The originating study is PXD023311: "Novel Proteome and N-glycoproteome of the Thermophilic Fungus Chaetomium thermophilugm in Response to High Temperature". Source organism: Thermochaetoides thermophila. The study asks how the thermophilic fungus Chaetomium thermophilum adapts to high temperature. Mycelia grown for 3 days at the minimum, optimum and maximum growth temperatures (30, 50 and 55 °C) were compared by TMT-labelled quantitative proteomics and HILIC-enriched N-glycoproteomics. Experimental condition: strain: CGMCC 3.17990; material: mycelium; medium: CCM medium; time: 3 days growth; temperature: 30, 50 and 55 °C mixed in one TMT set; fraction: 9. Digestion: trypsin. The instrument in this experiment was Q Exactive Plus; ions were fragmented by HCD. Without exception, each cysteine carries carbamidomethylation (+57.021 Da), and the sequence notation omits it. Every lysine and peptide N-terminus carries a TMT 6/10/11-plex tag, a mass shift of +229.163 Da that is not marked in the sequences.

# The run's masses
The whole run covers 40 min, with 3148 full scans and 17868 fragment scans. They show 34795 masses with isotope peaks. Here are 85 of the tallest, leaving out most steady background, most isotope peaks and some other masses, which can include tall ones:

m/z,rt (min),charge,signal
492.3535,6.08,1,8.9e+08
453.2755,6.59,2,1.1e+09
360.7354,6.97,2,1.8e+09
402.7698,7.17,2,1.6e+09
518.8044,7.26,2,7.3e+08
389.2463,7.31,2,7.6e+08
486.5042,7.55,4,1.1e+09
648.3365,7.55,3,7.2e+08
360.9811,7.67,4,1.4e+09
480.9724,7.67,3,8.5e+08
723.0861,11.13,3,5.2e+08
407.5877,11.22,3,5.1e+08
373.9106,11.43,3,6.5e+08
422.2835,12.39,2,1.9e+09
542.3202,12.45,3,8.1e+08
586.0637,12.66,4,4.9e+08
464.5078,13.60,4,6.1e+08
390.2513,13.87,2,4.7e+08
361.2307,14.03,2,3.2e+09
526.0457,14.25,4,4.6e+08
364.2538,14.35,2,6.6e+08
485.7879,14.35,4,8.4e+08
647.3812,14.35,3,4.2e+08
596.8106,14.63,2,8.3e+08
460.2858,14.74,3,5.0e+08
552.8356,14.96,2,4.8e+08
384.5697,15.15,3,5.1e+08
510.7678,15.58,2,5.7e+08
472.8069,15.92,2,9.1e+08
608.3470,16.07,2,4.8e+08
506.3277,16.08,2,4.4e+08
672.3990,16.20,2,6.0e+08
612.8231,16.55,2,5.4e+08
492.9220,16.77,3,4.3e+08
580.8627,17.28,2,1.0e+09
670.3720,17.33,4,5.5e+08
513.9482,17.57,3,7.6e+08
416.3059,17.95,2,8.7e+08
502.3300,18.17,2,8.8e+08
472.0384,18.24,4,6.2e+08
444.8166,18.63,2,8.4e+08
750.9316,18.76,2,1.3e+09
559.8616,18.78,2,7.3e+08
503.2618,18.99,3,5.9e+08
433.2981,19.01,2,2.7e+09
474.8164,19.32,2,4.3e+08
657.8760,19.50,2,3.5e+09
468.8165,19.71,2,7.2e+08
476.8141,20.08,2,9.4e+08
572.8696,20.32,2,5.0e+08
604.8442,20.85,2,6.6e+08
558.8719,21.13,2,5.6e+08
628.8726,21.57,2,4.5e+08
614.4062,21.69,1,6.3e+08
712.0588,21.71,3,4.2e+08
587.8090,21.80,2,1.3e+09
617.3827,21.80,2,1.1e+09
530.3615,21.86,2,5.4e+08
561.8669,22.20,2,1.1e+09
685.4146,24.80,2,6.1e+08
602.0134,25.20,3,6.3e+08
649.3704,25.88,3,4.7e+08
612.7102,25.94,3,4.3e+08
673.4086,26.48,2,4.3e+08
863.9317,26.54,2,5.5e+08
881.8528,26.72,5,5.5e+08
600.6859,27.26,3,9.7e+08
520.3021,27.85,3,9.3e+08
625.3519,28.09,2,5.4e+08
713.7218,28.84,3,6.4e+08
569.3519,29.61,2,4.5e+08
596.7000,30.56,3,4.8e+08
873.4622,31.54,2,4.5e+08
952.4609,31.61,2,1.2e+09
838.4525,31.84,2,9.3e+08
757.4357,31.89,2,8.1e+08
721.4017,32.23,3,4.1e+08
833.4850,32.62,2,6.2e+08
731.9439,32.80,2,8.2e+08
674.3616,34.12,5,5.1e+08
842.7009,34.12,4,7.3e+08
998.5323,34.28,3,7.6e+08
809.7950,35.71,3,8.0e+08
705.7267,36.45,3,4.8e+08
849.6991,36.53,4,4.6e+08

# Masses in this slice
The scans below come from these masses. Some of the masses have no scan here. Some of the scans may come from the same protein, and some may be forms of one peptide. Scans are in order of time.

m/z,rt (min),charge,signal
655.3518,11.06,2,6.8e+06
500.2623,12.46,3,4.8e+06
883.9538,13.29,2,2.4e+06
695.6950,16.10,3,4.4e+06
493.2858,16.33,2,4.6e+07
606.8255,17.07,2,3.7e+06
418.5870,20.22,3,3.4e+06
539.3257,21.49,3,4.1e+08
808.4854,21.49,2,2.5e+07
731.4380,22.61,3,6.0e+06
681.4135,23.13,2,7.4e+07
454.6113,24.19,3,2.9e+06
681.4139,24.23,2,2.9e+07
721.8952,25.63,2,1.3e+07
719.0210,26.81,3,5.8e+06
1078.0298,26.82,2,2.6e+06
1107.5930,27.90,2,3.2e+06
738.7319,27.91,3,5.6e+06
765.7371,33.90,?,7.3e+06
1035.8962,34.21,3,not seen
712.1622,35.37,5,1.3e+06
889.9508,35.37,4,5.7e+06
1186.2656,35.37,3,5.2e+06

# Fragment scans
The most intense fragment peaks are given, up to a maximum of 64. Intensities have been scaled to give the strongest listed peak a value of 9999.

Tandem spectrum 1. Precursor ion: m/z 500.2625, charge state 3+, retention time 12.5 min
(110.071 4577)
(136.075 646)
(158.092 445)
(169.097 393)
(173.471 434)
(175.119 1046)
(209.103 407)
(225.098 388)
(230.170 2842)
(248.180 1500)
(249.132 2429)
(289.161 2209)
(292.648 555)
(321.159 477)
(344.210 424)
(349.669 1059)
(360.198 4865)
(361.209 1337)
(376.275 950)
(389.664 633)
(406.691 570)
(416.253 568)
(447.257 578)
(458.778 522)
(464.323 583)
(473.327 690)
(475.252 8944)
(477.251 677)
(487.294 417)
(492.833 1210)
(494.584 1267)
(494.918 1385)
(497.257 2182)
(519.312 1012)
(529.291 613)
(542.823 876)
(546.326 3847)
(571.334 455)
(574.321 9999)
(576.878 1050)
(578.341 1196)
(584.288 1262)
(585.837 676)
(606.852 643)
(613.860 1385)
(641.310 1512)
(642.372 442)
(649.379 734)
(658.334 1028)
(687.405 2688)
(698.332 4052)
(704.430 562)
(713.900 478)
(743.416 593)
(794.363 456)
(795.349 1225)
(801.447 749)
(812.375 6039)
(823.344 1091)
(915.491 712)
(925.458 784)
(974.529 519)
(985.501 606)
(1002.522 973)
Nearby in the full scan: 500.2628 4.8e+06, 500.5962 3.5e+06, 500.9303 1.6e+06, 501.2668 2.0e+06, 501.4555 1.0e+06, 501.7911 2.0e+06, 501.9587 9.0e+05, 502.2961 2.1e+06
Peak annotations: 175.12 y(1) +R; 289.16 y(3) +GG; 360.20 y(4) +A; 497.26 y(5) +H; 249.13 y(5) 2+; 584.29 y(6) +S; 292.65 y(6) 2+; 641.31 y(7) +G; 321.16 y(7) 2+; 698.33 y(8) +G; 349.67 y(8) 2+; 812.38 y(9) +N; 406.69 y(9) 2+; 925.46 y(10) +L; 361.21 b(1) +M; 475.25 b(2) +N; 574.32 b(3) +V; 687.41 b(4) +L; 801.45 b(5) +N; 915.49 b(7) +GG; 1002.52 b(8) +S; 158.09 y(1)-NH3; 794.36 y(9)-H2O; 795.35 y(9)-NH3; 985.50 b(8)-NH3; 447.26 a(2); 546.33 a(3); 974.53 a(8); 494.58 prec-NH3 3+; 209.10 internal HA; 225.10 internal SH; 110.07 imm H; 230.17 tag ion; 494.92 prec-NH3 3+ isotope
Putative peptide: MNVLNGGSHAGGR (confidence 99%)

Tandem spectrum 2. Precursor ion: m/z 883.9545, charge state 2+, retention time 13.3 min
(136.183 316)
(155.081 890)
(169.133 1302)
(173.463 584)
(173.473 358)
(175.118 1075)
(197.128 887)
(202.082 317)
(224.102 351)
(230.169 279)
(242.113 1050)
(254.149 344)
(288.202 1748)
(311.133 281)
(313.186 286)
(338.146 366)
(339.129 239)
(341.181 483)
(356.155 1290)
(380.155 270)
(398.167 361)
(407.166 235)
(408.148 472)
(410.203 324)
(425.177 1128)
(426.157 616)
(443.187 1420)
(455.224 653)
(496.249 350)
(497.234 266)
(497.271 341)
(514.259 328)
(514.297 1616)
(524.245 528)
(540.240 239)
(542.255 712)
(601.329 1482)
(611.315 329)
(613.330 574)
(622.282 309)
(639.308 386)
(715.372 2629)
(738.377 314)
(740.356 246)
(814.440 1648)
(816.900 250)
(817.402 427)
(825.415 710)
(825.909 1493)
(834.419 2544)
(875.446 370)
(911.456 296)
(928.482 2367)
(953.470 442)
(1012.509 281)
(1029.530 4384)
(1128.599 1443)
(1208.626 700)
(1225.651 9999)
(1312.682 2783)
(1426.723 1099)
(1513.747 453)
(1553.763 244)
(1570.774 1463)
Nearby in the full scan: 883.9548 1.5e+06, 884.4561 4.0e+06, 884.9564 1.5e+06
Peak annotations: none made
Putative peptide: unidentified

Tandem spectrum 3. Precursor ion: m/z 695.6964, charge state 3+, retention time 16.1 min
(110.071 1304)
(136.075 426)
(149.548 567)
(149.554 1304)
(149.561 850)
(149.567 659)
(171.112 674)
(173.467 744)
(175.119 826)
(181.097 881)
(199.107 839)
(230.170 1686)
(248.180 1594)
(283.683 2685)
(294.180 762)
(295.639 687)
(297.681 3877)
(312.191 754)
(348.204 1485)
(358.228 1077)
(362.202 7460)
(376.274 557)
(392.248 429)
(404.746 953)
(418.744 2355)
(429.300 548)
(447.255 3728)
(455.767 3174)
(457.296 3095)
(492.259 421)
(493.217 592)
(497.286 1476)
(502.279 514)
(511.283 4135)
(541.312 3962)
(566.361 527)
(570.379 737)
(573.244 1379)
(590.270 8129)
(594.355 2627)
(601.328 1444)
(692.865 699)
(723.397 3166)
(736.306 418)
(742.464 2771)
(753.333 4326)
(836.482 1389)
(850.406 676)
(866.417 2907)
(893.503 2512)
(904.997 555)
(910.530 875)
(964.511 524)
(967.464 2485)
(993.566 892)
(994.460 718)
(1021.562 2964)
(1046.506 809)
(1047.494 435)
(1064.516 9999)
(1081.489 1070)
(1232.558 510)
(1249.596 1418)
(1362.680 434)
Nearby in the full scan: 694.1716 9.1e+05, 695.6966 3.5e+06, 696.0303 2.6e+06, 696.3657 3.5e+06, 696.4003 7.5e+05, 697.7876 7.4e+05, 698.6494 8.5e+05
Peak annotations: 175.12 y(1) +R; 493.22 y(4) +GTC; 590.27 y(5) +P; 295.64 y(5) 2+; 753.33 y(6) +Y; 866.42 y(7) +L; 967.46 y(8) +T; 1064.52 y(9) +P; 1249.60 y(11) +GQ; 1362.68 y(12) +L; 358.23 b(1) +Q; 457.30 b(2) +V; 594.36 b(3) +H; 297.68 b(3) 2+; 723.40 b(4) +E; 362.20 b(4) 2+; 836.48 b(5) +L; 418.74 b(5) 2+; 893.50 b(6) +G; 447.26 b(6) 2+; 1021.56 b(7) +Q; 511.28 b(7) 2+; 573.24 y(5)-NH3; 736.31 y(6)-NH3; 1046.51 y(9)-H2O; 1047.49 y(9)-NH3; 1232.56 y(11)-NH3; 502.28 b(7)-H2O 2+; 601.33 b(9)-H2O 2+; 429.30 a(2); 566.36 a(3); 993.57 a(7); 171.11 internal LG; 181.10 internal PT-H2O; 199.11 internal PT; 294.18 internal PTL-H2O; 312.19 internal PTL; 110.07 imm H; 136.08 imm Y; 230.17 tag ion
Putative peptide: QVHELGQPTLYPGTCR (confidence 99%)

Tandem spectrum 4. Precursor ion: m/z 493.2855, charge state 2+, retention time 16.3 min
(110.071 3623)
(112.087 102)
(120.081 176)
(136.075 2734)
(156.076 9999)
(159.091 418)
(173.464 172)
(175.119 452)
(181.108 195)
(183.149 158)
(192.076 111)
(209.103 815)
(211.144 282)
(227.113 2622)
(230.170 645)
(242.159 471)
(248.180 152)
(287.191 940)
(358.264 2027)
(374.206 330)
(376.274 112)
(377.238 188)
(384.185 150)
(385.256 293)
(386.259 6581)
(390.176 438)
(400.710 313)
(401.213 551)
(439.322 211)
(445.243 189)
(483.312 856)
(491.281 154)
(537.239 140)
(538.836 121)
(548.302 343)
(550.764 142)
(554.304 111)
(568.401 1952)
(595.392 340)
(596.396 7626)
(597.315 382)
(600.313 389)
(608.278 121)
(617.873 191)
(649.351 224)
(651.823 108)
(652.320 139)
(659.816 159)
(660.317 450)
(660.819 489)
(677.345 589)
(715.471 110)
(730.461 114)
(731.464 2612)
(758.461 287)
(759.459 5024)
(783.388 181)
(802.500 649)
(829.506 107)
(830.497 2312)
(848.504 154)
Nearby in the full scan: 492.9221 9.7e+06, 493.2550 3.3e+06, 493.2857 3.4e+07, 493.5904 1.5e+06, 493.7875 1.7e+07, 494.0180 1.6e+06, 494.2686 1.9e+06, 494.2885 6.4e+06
Peak annotations: 156.08 y(1) +H; 227.11 y(2) +A; 390.18 y(3) +Y; 600.31 y(5) +PL; 287.19 b(1) +G; 386.26 b(2) +V; 483.31 b(3) +P; 596.40 b(4) +L; 759.46 b(5) +Y; 830.50 b(6) +A; 209.10 y(2)-H2O; 358.26 a(2); 568.40 a(4); 731.46 a(5); 802.50 a(6); 183.15 internal PL-CO; 211.14 internal PL; 374.21 internal PLY; 445.24 internal PLYA; 110.07 imm H; 136.08 imm Y; 230.17 tag ion
Putative peptide: GVPLYAH (confidence 98%)

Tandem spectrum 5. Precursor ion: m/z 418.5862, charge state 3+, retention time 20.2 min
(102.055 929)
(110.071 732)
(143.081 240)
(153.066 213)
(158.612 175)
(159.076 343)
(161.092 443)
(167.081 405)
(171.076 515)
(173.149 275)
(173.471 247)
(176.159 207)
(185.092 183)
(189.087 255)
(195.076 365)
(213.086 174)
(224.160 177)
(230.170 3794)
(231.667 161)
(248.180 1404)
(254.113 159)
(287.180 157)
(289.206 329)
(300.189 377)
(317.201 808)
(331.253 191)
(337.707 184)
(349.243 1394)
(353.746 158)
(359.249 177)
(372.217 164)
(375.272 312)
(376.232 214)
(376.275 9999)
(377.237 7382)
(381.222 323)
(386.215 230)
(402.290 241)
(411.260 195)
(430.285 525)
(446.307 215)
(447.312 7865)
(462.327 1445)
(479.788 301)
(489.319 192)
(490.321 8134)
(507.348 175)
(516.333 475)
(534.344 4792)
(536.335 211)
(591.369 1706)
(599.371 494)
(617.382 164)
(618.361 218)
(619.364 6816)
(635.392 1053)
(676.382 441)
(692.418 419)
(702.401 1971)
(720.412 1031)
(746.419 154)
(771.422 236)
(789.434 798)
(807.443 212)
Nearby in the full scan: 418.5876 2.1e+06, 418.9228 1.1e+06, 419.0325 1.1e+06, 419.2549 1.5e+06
Peak annotations: 376.28 y(1) +K; 447.31 y(2) +A; 224.16 y(2) 2+; 534.34 y(3) +S; 635.39 y(4) +T; 377.24 b(1) +F; 490.32 b(2) +L; 619.36 b(3) +E; 720.41 b(4) +T; 807.44 b(5) +S; 359.25 y(1)-NH3; 430.29 y(2)-NH3; 516.33 y(3)-H2O; 617.38 y(4)-H2O; 618.36 y(4)-NH3; 746.42 y(5)-H2O; 702.40 b(4)-H2O; 789.43 b(5)-H2O; 349.24 a(1); 462.33 a(2); 591.37 a(3); 692.42 a(4); 159.08 internal SA; 161.09 internal TS-CO; 171.08 internal TS-H2O; 189.09 internal TS; 102.06 imm E; 230.17 tag ion
Putative peptide: FLETSAK (confidence 60%); alternatively FIETSAK (confidence 35%)
The I/L forms fit the peaks equally well.

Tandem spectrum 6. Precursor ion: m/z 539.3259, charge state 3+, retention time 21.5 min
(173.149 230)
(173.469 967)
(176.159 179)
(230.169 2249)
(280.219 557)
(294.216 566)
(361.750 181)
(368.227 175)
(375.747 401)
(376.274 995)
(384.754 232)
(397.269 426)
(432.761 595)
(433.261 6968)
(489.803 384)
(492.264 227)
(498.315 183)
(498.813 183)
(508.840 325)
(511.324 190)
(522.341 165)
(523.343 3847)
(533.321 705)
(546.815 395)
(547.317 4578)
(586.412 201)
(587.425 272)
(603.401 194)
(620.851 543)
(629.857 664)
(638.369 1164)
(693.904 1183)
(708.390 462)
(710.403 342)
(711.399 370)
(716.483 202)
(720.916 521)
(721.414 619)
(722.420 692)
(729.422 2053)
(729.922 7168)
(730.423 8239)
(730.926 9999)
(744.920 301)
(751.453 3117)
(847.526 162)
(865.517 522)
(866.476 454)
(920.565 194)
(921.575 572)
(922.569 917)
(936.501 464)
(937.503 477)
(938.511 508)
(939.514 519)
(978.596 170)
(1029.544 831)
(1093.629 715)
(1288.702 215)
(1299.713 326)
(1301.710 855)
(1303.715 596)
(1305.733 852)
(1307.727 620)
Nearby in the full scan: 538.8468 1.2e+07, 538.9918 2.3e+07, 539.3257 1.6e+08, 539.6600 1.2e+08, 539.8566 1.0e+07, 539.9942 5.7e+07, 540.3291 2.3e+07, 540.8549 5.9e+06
Peak annotations: 376.27 y(1) +K; 523.34 y(2) +F; 638.37 y(3) +D; 751.45 y(4) +L; 866.48 y(5) +D; 1029.54 y(6) +Y; 587.43 b(1) +K; 294.22 b(1) 2+; 375.75 b(2) 2+ +Y; 865.52 b(3) +D; 433.26 b(3) 2+; 978.60 b(4) +L; 489.80 b(4) 2+; 1093.63 b(5) +D; 547.32 b(5) 2+; 620.85 b(6) 2+ +F; 533.32 prec-H2O 3+; 230.17 tag ion
Putative peptide: KYDLDFK (confidence 99%)

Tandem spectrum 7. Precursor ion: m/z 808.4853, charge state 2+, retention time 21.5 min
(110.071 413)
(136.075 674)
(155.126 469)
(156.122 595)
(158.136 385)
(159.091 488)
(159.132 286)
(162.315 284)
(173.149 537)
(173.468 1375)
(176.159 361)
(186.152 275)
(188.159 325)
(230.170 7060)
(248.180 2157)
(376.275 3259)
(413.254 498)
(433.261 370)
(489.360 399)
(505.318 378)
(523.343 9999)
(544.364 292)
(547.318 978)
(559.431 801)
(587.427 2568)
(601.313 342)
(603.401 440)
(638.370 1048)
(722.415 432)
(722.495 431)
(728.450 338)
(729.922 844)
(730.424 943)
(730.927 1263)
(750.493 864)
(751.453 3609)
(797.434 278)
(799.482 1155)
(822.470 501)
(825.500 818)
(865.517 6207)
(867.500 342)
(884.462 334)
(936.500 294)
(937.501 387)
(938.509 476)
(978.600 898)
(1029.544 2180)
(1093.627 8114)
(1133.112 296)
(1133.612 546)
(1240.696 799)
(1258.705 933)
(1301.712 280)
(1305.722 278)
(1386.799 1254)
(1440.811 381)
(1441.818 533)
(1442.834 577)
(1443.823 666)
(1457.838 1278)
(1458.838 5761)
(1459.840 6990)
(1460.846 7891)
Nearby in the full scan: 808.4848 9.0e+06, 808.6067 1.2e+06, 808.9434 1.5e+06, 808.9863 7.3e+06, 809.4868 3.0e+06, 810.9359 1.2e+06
The same neutral mass as scan 6, at another charge and at about the same time. Shared peaks include that scan's b(4), b(5), b(5) 2+, y(1), y(2), y(3), y(4) and y(6).
Peak annotations: 376.28 y(1) +K; 523.34 y(2) +F; 638.37 y(3) +D; 751.45 y(4) +L; 1029.54 y(6) +YD; 587.43 b(1) +K; 750.49 b(2) +Y; 865.52 b(3) +D; 978.60 b(4) +L; 1093.63 b(5) +D; 547.32 b(5) 2+; 1240.70 b(6) +F; 559.43 a(1); 722.50 a(2); 799.48 prec-H2O 2+; 136.08 imm Y; 230.17 tag ion
Putative peptide: KYDLDFK (confidence 99%)

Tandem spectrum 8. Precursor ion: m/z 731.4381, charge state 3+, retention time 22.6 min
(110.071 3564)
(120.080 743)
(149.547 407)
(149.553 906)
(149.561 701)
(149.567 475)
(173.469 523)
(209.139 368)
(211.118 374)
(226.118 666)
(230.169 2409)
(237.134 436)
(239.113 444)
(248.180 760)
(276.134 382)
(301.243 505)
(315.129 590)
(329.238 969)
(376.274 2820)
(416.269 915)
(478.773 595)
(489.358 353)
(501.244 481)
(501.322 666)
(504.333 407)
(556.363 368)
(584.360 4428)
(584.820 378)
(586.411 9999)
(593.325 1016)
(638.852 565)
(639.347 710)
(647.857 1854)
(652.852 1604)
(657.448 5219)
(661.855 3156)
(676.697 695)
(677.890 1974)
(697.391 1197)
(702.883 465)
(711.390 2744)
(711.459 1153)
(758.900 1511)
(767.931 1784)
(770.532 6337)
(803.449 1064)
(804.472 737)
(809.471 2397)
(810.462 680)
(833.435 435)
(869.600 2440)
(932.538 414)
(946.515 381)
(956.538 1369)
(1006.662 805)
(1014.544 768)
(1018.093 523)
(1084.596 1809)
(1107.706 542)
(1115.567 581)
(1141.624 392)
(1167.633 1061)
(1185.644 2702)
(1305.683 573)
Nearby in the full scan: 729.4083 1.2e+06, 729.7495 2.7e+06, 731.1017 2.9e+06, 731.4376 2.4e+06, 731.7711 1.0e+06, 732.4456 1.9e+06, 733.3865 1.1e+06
Peak annotations: 376.27 y(1) +K; 489.36 y(2) +I; 586.41 y(3) +P; 657.45 y(4) +A; 770.53 y(5) +L; 869.60 y(6) +V; 1006.66 y(7) +H; 1107.71 y(8) +T; 804.47 y(12) 2+; 329.24 b(1) +V; 416.27 b(2) +S; 584.36 b(4) +PA; 809.47 b(6) +PQ; 956.54 b(7) +F; 1084.60 b(8) +Q; 1185.64 b(9) +T; 661.86 b(10) 2+ +H; 711.39 b(11) 2+ +V; 767.93 b(12) 2+ +L; 803.45 b(13) 2+ +A; 1167.63 b(9)-H2O; 1305.68 b(10)-NH3; 652.85 b(10)-H2O 2+; 301.24 a(1); 556.36 a(4); 209.14 internal HV-CO; 211.12 internal TH-CO; 226.12 internal PQ; 237.13 internal HV; 239.11 internal TH; 276.13 internal QF; 501.24 internal PQFQ; 110.07 imm H; 120.08 imm F; 230.17 tag ion
Putative peptide: VSPAPQFQTHVLAPIK at M+1 (confidence 99%)

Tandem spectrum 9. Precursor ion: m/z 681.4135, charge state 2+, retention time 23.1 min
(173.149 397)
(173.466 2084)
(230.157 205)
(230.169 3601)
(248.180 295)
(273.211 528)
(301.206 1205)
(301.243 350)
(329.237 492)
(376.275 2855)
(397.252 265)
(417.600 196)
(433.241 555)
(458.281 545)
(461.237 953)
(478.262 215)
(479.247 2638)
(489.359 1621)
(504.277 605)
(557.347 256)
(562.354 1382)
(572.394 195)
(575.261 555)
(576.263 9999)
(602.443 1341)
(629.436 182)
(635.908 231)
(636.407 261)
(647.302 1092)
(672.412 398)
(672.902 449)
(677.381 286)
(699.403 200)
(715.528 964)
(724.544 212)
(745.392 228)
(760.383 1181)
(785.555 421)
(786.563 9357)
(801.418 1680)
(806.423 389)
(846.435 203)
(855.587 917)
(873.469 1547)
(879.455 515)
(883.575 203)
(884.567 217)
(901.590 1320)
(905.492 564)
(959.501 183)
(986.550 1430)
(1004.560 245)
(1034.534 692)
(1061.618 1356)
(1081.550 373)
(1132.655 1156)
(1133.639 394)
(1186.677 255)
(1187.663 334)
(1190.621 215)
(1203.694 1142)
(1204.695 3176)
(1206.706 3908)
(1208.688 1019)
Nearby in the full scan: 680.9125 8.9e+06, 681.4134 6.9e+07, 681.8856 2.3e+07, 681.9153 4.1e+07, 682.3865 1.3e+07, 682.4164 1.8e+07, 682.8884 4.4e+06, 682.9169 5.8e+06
Peak annotations: 376.28 y(1) +K; 489.36 y(2) +L; 602.44 y(3) +L; 715.53 y(4) +L; 786.56 y(5) +A; 901.59 y(6) +N(+0.98); 1061.62 y(7) +C; 301.21 b(1) +A; 461.24 b(2) +C; 576.26 b(3) +N(+0.98); 647.30 b(4) +A; 760.38 b(5) +L; 873.47 b(6) +L; 986.55 b(7) +L; 884.57 y(6)-NH3; 273.21 a(1); 433.24 a(2); 672.41 prec-H2O 2+; 672.90 prec-NH3 2+; 230.17 tag ion
Putative peptide: ACN(+0.98)ALLLK (confidence 99%)

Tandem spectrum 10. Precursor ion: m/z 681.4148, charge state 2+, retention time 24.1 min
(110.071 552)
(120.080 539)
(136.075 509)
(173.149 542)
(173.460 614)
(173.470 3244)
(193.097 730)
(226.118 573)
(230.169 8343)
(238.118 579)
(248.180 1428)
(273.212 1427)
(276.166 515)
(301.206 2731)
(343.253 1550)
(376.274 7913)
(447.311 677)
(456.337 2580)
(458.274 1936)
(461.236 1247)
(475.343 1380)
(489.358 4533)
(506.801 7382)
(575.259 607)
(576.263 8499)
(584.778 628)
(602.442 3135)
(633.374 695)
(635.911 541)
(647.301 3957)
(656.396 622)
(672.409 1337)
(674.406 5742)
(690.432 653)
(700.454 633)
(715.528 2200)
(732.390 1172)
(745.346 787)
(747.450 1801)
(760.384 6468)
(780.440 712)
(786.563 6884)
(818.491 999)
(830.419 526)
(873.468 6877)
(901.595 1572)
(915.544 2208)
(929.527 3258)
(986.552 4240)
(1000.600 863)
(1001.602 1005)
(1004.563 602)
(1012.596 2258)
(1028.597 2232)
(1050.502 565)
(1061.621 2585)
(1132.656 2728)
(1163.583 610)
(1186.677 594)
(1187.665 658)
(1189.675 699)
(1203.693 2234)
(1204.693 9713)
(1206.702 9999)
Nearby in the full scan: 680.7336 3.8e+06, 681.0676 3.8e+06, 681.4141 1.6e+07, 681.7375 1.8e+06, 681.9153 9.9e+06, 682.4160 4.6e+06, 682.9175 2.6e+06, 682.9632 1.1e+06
Same precursor as scan 9. Recurring here: that scan's b(7), y(1), y(2), y(3), y(4), y(5), y(6) and y(7).
Peak annotations: 376.27 y(1) +K; 489.36 y(2) +L; 602.44 y(3) +L; 715.53 y(4) +L; 786.56 y(5) +A; 901.60 y(6) +N(+0.98); 1061.62 y(7) +C; 301.21 b(1) +A; 461.24 b(2) +C; 576.26 b(3) +N(+0.98); 647.30 b(4) +A; 760.38 b(5) +L; 873.47 b(6) +L; 986.55 b(7) +L; 273.21 a(1); 732.39 a(5); 672.41 prec-H2O 2+; 230.17 tag ion
Putative peptide: ACN(+0.98)ALLLK (confidence 99%)

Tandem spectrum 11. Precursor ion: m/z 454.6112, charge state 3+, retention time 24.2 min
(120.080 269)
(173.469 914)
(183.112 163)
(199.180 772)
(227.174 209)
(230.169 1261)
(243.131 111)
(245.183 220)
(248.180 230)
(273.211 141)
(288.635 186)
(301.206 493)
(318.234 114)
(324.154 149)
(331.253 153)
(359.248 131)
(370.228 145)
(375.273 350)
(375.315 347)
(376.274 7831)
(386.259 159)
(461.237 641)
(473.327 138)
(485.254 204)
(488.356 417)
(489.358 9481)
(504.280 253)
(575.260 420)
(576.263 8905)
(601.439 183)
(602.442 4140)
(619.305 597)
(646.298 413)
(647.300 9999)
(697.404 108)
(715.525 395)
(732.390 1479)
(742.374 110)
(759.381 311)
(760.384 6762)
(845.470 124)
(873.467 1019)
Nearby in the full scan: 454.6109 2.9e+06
The same neutral mass as scan 9, in a different charge state. The peaks in common include scan 9's b(3), b(4), b(5), b(6), y(1), y(2), y(3) and y(4).
Peak annotations: 376.27 y(1) +K; 489.36 y(2) +L; 245.18 y(2) 2+; 602.44 y(3) +L; 715.53 y(4) +L; 301.21 b(1) +A; 461.24 b(2) +C; 576.26 b(3) +N(+0.98); 647.30 b(4) +A; 760.38 b(5) +L; 873.47 b(6) +L; 359.25 y(1)-NH3; 742.37 b(5)-H2O; 273.21 a(1); 619.31 a(4); 732.39 a(5); 845.47 a(6); 199.18 internal LL-CO; 227.17 internal LL; 230.17 tag ion
Putative peptide: ACN(+0.98)ALLLK (confidence 99%)

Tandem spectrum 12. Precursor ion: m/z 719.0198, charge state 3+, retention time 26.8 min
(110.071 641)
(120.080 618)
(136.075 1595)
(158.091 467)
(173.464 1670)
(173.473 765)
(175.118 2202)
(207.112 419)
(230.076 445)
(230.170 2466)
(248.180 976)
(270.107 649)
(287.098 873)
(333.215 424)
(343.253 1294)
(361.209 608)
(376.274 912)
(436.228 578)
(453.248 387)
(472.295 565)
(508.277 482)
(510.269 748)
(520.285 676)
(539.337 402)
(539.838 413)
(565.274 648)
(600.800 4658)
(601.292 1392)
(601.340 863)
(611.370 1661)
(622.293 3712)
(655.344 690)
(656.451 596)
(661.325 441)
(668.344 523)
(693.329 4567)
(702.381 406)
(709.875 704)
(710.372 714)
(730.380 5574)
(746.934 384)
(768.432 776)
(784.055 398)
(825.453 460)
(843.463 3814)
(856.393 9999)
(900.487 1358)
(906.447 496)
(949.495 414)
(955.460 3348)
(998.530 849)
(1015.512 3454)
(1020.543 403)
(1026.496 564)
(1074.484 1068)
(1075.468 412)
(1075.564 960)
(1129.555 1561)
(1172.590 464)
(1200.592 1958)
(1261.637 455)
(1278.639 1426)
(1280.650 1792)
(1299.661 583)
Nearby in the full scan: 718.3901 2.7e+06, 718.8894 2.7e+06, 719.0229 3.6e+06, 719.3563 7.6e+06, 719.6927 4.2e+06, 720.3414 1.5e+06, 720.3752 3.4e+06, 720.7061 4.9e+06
Peak annotations: 175.12 y(1) +R; 436.23 y(3) +NF; 565.27 y(4) +E; 622.29 y(5) +G; 693.33 y(6) +A; 856.39 y(7) +Y; 955.46 y(8) +V; 1026.50 y(9) +A; 343.25 b(1) +I; 472.30 b(2) +E; 601.34 b(3) +E; 730.38 b(4) +E; 843.46 b(5) +L; 900.49 b(6) +G; 1015.51 b(7) +D; 1129.56 b(8) +N; 1200.59 b(9) +A; 1299.66 b(10) +V; 158.09 y(1)-NH3; 825.45 b(5)-H2O; 702.38 a(4); 1172.59 a(9); 230.08 internal DN; 287.10 internal GDN; 120.08 imm F; 136.08 imm Y; 230.17 tag ion
Putative peptide: IEEELGDNAVYAGENFR (confidence 99%)

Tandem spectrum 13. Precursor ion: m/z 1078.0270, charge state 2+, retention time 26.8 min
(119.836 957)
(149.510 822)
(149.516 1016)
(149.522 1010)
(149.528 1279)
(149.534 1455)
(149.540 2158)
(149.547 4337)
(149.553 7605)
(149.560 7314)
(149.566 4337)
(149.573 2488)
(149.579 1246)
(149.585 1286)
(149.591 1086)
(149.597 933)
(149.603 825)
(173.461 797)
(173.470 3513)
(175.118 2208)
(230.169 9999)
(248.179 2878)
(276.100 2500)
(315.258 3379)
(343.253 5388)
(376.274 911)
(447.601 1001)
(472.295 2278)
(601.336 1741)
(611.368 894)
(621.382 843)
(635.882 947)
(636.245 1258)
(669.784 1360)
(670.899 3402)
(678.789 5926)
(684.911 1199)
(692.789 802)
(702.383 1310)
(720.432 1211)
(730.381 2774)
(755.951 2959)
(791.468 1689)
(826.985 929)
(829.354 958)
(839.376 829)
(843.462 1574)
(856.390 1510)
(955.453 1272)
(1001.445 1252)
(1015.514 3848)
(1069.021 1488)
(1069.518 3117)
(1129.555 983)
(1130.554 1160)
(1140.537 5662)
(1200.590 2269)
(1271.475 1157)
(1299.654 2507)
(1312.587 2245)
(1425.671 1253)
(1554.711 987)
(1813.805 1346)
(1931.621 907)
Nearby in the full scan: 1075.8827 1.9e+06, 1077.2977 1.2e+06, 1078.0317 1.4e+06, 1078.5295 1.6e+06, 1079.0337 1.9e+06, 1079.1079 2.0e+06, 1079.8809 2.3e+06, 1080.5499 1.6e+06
The same neutral mass as scan 12, in a different charge state and at about the same time. The peaks in common include that scan's b(5), b(7), b(8), b(9), b(10), y(1), y(7) and y(8).
Peak annotations: 175.12 y(1) +R; 856.39 y(7); 955.45 y(8) +V; 1140.54 y(10) +NA; 1312.59 y(12) +GD; 1425.67 y(13) +L; 1554.71 y(14) +E; 343.25 b(1) +I; 472.30 b(2) +E; 601.34 b(3) +E; 730.38 b(4) +E; 843.46 b(5) +L; 1015.51 b(7) +GD; 1129.56 b(8) +N; 1200.59 b(9) +A; 1299.65 b(10) +V; 315.26 a(1); 702.38 a(4); 1069.02 prec-H2O 2+; 1069.52 prec-NH3 2+; 230.17 tag ion; 1130.55 b(8) isotope
Putative peptide: IEEELGDNAVYAGENFR (confidence 99%)

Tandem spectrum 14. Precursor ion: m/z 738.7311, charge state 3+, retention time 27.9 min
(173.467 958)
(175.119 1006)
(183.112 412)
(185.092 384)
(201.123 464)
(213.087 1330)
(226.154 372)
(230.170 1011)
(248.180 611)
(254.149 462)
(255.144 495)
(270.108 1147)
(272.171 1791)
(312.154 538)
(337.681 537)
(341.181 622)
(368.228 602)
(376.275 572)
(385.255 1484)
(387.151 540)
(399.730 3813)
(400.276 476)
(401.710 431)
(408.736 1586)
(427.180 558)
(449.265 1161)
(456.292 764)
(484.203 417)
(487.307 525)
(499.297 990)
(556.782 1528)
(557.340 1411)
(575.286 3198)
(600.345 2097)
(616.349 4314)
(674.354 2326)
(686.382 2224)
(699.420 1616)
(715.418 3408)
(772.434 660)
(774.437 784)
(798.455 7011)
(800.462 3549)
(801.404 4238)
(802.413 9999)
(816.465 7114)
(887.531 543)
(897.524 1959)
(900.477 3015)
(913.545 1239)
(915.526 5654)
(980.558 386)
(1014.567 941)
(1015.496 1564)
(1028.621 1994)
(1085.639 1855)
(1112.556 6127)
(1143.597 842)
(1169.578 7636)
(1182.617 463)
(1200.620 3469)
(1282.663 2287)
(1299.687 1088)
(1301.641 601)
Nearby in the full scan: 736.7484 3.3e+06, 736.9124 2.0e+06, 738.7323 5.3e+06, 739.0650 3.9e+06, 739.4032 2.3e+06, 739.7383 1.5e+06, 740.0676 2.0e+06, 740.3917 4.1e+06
Peak annotations: 175.12 y(1) +R; 385.26 y(3) +PL; 499.30 y(4) +N; 600.35 y(5) +T; 699.42 y(6) +V; 800.46 y(7) +T; 913.55 y(8) +L; 1143.60 y(10) +DD; 1200.62 y(11) +G; 1299.69 y(12) +V; 575.29 b(3) +TQ(+0.98)D; 674.35 b(4) +V; 802.41 b(5) +Q; 1014.57 b(7) +IV; 1301.64 b(10) +GDD; 368.23 y(3)-NH3; 1182.62 y(11)-H2O; 1282.66 y(12)-NH3; 1169.58 b(9)-NH3; 387.15 internal VGDD; 230.17 tag ion
Putative peptide: TQ(+0.98)DVQIVGDDLTVTNPLR (confidence 95%)

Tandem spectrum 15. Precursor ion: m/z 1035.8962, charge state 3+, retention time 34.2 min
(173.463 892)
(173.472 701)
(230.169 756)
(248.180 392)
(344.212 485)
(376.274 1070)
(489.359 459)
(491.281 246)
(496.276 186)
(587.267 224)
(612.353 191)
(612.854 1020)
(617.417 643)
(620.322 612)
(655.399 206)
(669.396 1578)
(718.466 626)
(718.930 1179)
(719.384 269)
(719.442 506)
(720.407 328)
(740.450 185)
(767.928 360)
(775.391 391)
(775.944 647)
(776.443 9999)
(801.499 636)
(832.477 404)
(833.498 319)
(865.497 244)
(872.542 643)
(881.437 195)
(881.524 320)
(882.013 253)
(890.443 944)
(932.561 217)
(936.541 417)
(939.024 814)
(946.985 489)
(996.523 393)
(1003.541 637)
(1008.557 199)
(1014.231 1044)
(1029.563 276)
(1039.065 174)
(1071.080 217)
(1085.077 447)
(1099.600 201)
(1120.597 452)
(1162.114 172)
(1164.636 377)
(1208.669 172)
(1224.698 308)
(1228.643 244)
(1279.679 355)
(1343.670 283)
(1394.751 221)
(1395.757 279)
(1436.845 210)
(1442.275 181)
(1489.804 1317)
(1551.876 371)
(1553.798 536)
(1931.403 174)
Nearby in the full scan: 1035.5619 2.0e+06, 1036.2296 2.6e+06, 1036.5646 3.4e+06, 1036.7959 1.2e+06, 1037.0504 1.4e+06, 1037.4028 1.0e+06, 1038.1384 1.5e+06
Peak annotations: 376.27 y(1) +K; 344.21 b(1) +N; 491.28 b(2) +F; 1395.76 b(11); 1003.54 y(16)-NH3 2+; 1039.07 y(17)-NH3 2+; 1120.60 b(9)-H2O; 1029.56 prec-NH3 3+; 230.17 tag ion
Putative peptide: NFVFVSSAGTRGVLAN(+0.98)RVPYSQM(+15.99)K at M+2 (confidence 35%); alternatively NFVFVSSAGTRGVLANRVPYSQ(+0.98)M(+15.99)K at M+2 (confidence 10%); alternatively something else (confidence 55%)

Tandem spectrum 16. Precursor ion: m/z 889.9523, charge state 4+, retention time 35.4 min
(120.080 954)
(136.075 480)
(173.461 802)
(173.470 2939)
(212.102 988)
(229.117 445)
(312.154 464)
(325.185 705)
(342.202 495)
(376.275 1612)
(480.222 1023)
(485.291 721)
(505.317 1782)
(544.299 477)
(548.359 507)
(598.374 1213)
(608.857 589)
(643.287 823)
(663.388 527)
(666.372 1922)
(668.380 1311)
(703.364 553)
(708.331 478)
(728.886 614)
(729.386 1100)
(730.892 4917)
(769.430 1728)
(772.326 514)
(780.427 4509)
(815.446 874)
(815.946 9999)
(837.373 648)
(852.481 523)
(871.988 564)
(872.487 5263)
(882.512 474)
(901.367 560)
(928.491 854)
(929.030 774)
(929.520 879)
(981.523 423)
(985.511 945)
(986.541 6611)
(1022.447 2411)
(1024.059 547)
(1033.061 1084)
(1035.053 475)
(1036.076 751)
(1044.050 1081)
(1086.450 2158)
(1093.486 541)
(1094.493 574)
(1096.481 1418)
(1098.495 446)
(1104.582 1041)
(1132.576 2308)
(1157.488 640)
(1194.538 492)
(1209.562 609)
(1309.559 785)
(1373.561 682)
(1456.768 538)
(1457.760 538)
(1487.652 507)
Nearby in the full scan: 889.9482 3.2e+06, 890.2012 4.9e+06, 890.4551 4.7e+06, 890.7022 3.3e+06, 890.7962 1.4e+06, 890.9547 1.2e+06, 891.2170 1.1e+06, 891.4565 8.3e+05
Peak annotations: 480.22 y(4); 643.29 y(5) +Y; 772.33 y(6) +E; 901.37 y(7) +E; 1086.45 y(9) +GQ; 1157.49 y(10) +A; 1373.56 y(12) +DT; 608.86 b(6) 2+; 666.37 b(7) 2+ +D; 730.89 b(8) 2+ +E; 780.43 b(9) 2+ +V; 815.95 b(10) 2+ +A; 872.49 b(11) 2+ +L; 929.03 b(12) 2+ +L; 986.54 b(13) 2+ +D; 1036.08 b(14) 2+ +V; 1457.76 b(22) 2+; 708.33 y(6)-CH4SO; 837.37 y(7)-CH4SO; 1022.45 y(9)-CH4SO; 1093.49 y(10)-CH4SO; 1194.54 y(11)-CH4SO; 1309.56 y(12)-CH4SO; 229.12 internal ID; 342.20 internal IID; 136.08 imm Y; 1094.49 y(10)-CH4SO isotope
Putative peptide: KQCIIDDEVALLDVLDTAGQEEYSAM(+15.99)R (confidence 99%)
Likely interfering peptide: EMAAAYDDILIASQDAVDATK/3 at m/z 890.47, with 376.28 y(1); 548.36 y(3); 663.39 y(4); 703.36 b(5); 1096.48 b(8); 1209.56 b(9)

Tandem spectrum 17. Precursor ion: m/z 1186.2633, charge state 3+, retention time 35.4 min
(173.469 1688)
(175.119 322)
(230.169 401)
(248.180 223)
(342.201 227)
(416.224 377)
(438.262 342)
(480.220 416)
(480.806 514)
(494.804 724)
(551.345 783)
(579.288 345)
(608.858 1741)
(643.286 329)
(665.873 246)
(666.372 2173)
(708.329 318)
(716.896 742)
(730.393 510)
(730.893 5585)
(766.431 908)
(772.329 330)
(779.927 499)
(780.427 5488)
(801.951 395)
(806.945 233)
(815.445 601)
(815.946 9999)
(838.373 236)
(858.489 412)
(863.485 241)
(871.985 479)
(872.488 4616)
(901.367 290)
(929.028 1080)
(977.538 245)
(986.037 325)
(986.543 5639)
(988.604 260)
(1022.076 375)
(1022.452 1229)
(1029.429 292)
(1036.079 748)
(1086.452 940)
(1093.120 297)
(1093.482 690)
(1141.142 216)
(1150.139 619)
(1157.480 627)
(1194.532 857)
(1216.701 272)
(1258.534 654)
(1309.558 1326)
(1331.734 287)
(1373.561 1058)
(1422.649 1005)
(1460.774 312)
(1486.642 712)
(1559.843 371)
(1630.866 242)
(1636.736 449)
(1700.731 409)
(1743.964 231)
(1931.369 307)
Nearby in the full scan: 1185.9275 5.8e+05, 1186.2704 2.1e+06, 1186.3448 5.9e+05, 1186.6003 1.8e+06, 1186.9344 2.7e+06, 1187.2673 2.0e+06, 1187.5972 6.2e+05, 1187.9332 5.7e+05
The same neutral mass as scan 16, in a different charge state and at about the same time. Recurring here: scan 16's b(14) 2+, y(4), y(5), y(6), y(7), y(9), y(10) and y(12).
Peak annotations: 175.12 y(1) +R; 480.22 y(4) +SAM(+15.99); 643.29 y(5) +Y; 772.33 y(6) +E; 901.37 y(7) +E; 1029.43 y(8) +Q; 1086.45 y(9) +G; 1157.48 y(10) +A; 1258.53 y(11) +T; 1373.56 y(12) +D; 1486.64 y(13) +L; 1700.73 y(15) +DV; 438.26 b(3) 2+ +KQC; 988.60 b(4) +I; 494.80 b(4) 2+; 551.35 b(5) 2+ +I; 1216.70 b(6) +D; 608.86 b(6) 2+; 1331.73 b(7) +D; 666.37 b(7) 2+; 1460.77 b(8) +E; 730.89 b(8) 2+; 1559.84 b(9) +V; 780.43 b(9) 2+; 815.95 b(10) 2+ +A; 1743.96 b(11) +L; 872.49 b(11) 2+; 929.03 b(12) 2+ +L; 986.54 b(13) 2+ +D; 1036.08 b(14) 2+ +V; 1150.14 b(16) 2+ +LD; 416.22 y(4)-CH4SO; 579.29 y(5)-CH4SO; 708.33 y(6)-CH4SO; 1022.45 y(9)-CH4SO; 1093.48 y(10)-CH4SO; 1194.53 y(11)-CH4SO; 1309.56 y(12)-CH4SO; 1422.65 y(13)-CH4SO; 1636.74 y(15)-CH4SO; 858.49 b(3)-NH3; 806.95 b(10)-H2O 2+; 863.49 b(11)-H2O 2+; 977.54 b(13)-H2O 2+; 342.20 internal IID; 230.17 tag ion
Putative peptide: KQCIIDDEVALLDVLDTAGQEEYSAM(+15.99)R (confidence 99%)

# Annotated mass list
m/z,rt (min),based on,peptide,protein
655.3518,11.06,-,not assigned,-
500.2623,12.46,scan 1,MNVLNGGSHAGGR,Enolase (G0SGR6)
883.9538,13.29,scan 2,not assigned,-
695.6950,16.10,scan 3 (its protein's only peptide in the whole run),QVHELGQPTLYPGTCR,"Glutamate--tRNA ligase, mitochondrial (G0S6V2) (rests on one peptide)"
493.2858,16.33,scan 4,GVPLYAH,Enolase (G0SGR6)
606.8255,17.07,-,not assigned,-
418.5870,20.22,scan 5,FLETSAK (I or L uncertain),Ras-like protein (G0S3W0)
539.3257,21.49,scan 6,KYDLDFK,Enolase (G0SGR6)
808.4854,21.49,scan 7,KYDLDFK,Enolase (G0SGR6)
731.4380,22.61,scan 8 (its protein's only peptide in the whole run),VSPAPQFQTHVLAPIK at M+1,"Glutamate--tRNA ligase, mitochondrial (G0S6V2) (rests on one peptide)"
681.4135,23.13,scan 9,ACN(+0.98)ALLLK,Enolase (G0SGR6)
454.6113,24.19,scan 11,ACN(+0.98)ALLLK,Enolase (G0SGR6)
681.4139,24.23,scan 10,ACN(+0.98)ALLLK,Enolase (G0SGR6)
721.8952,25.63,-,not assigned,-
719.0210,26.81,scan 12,IEEELGDNAVYAGENFR,Enolase (G0SGR6)
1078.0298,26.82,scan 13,IEEELGDNAVYAGENFR,Enolase (G0SGR6)
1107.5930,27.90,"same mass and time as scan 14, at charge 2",TQ(+0.98)DVQIVGDDLTVTNPLR,Enolase (G0SGR6)
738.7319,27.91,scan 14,TQ(+0.98)DVQIVGDDLTVTNPLR,Enolase (G0SGR6)
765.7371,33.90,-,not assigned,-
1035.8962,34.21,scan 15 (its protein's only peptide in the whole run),NFVFVSSAGTRGVLAN(+0.98)RVPYSQM(+15.99)K at M+2 (only a guess),"NAD-dependent epimerase/dehydratase domain-containing protein (G0SA86), if the peptide is right (rests on one peptide)"
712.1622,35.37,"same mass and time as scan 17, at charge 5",KQCIIDDEVALLDVLDTAGQEEYSAM(+15.99)R,Ras-like protein (G0S3W0)
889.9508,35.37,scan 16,KQCIIDDEVALLDVLDTAGQEEYSAM(+15.99)R,Ras-like protein (G0S3W0)
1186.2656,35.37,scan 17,KQCIIDDEVALLDVLDTAGQEEYSAM(+15.99)R,Ras-like protein (G0S3W0)

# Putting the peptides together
- Scans 1, 4, 6, 7, 9, 10, 11, 12, 13 and 14: 6 peptides of Enolase (CTHT_0067300, G0SGR6, Chaetomium thermophilum). These scans cover residues 127-133, 151-163, 259-265, 314-331, 340-347 and 417-433 of its 438 residues.
- Scans 3 and 8: 2 peptides of Glutamate--tRNA ligase, mitochondrial (CTHT_0026980, G0S6V2, Chaetomium thermophilum). These scans cover residues 178-193 and 392-407 of its 630 residues.
- Scans 5, 16 and 17: 2 peptides of Ras-like protein (CTHT_0039070, G0S3W0, Chaetomium thermophilum). These scans cover residues 47-73 and 147-153 of its 214 residues.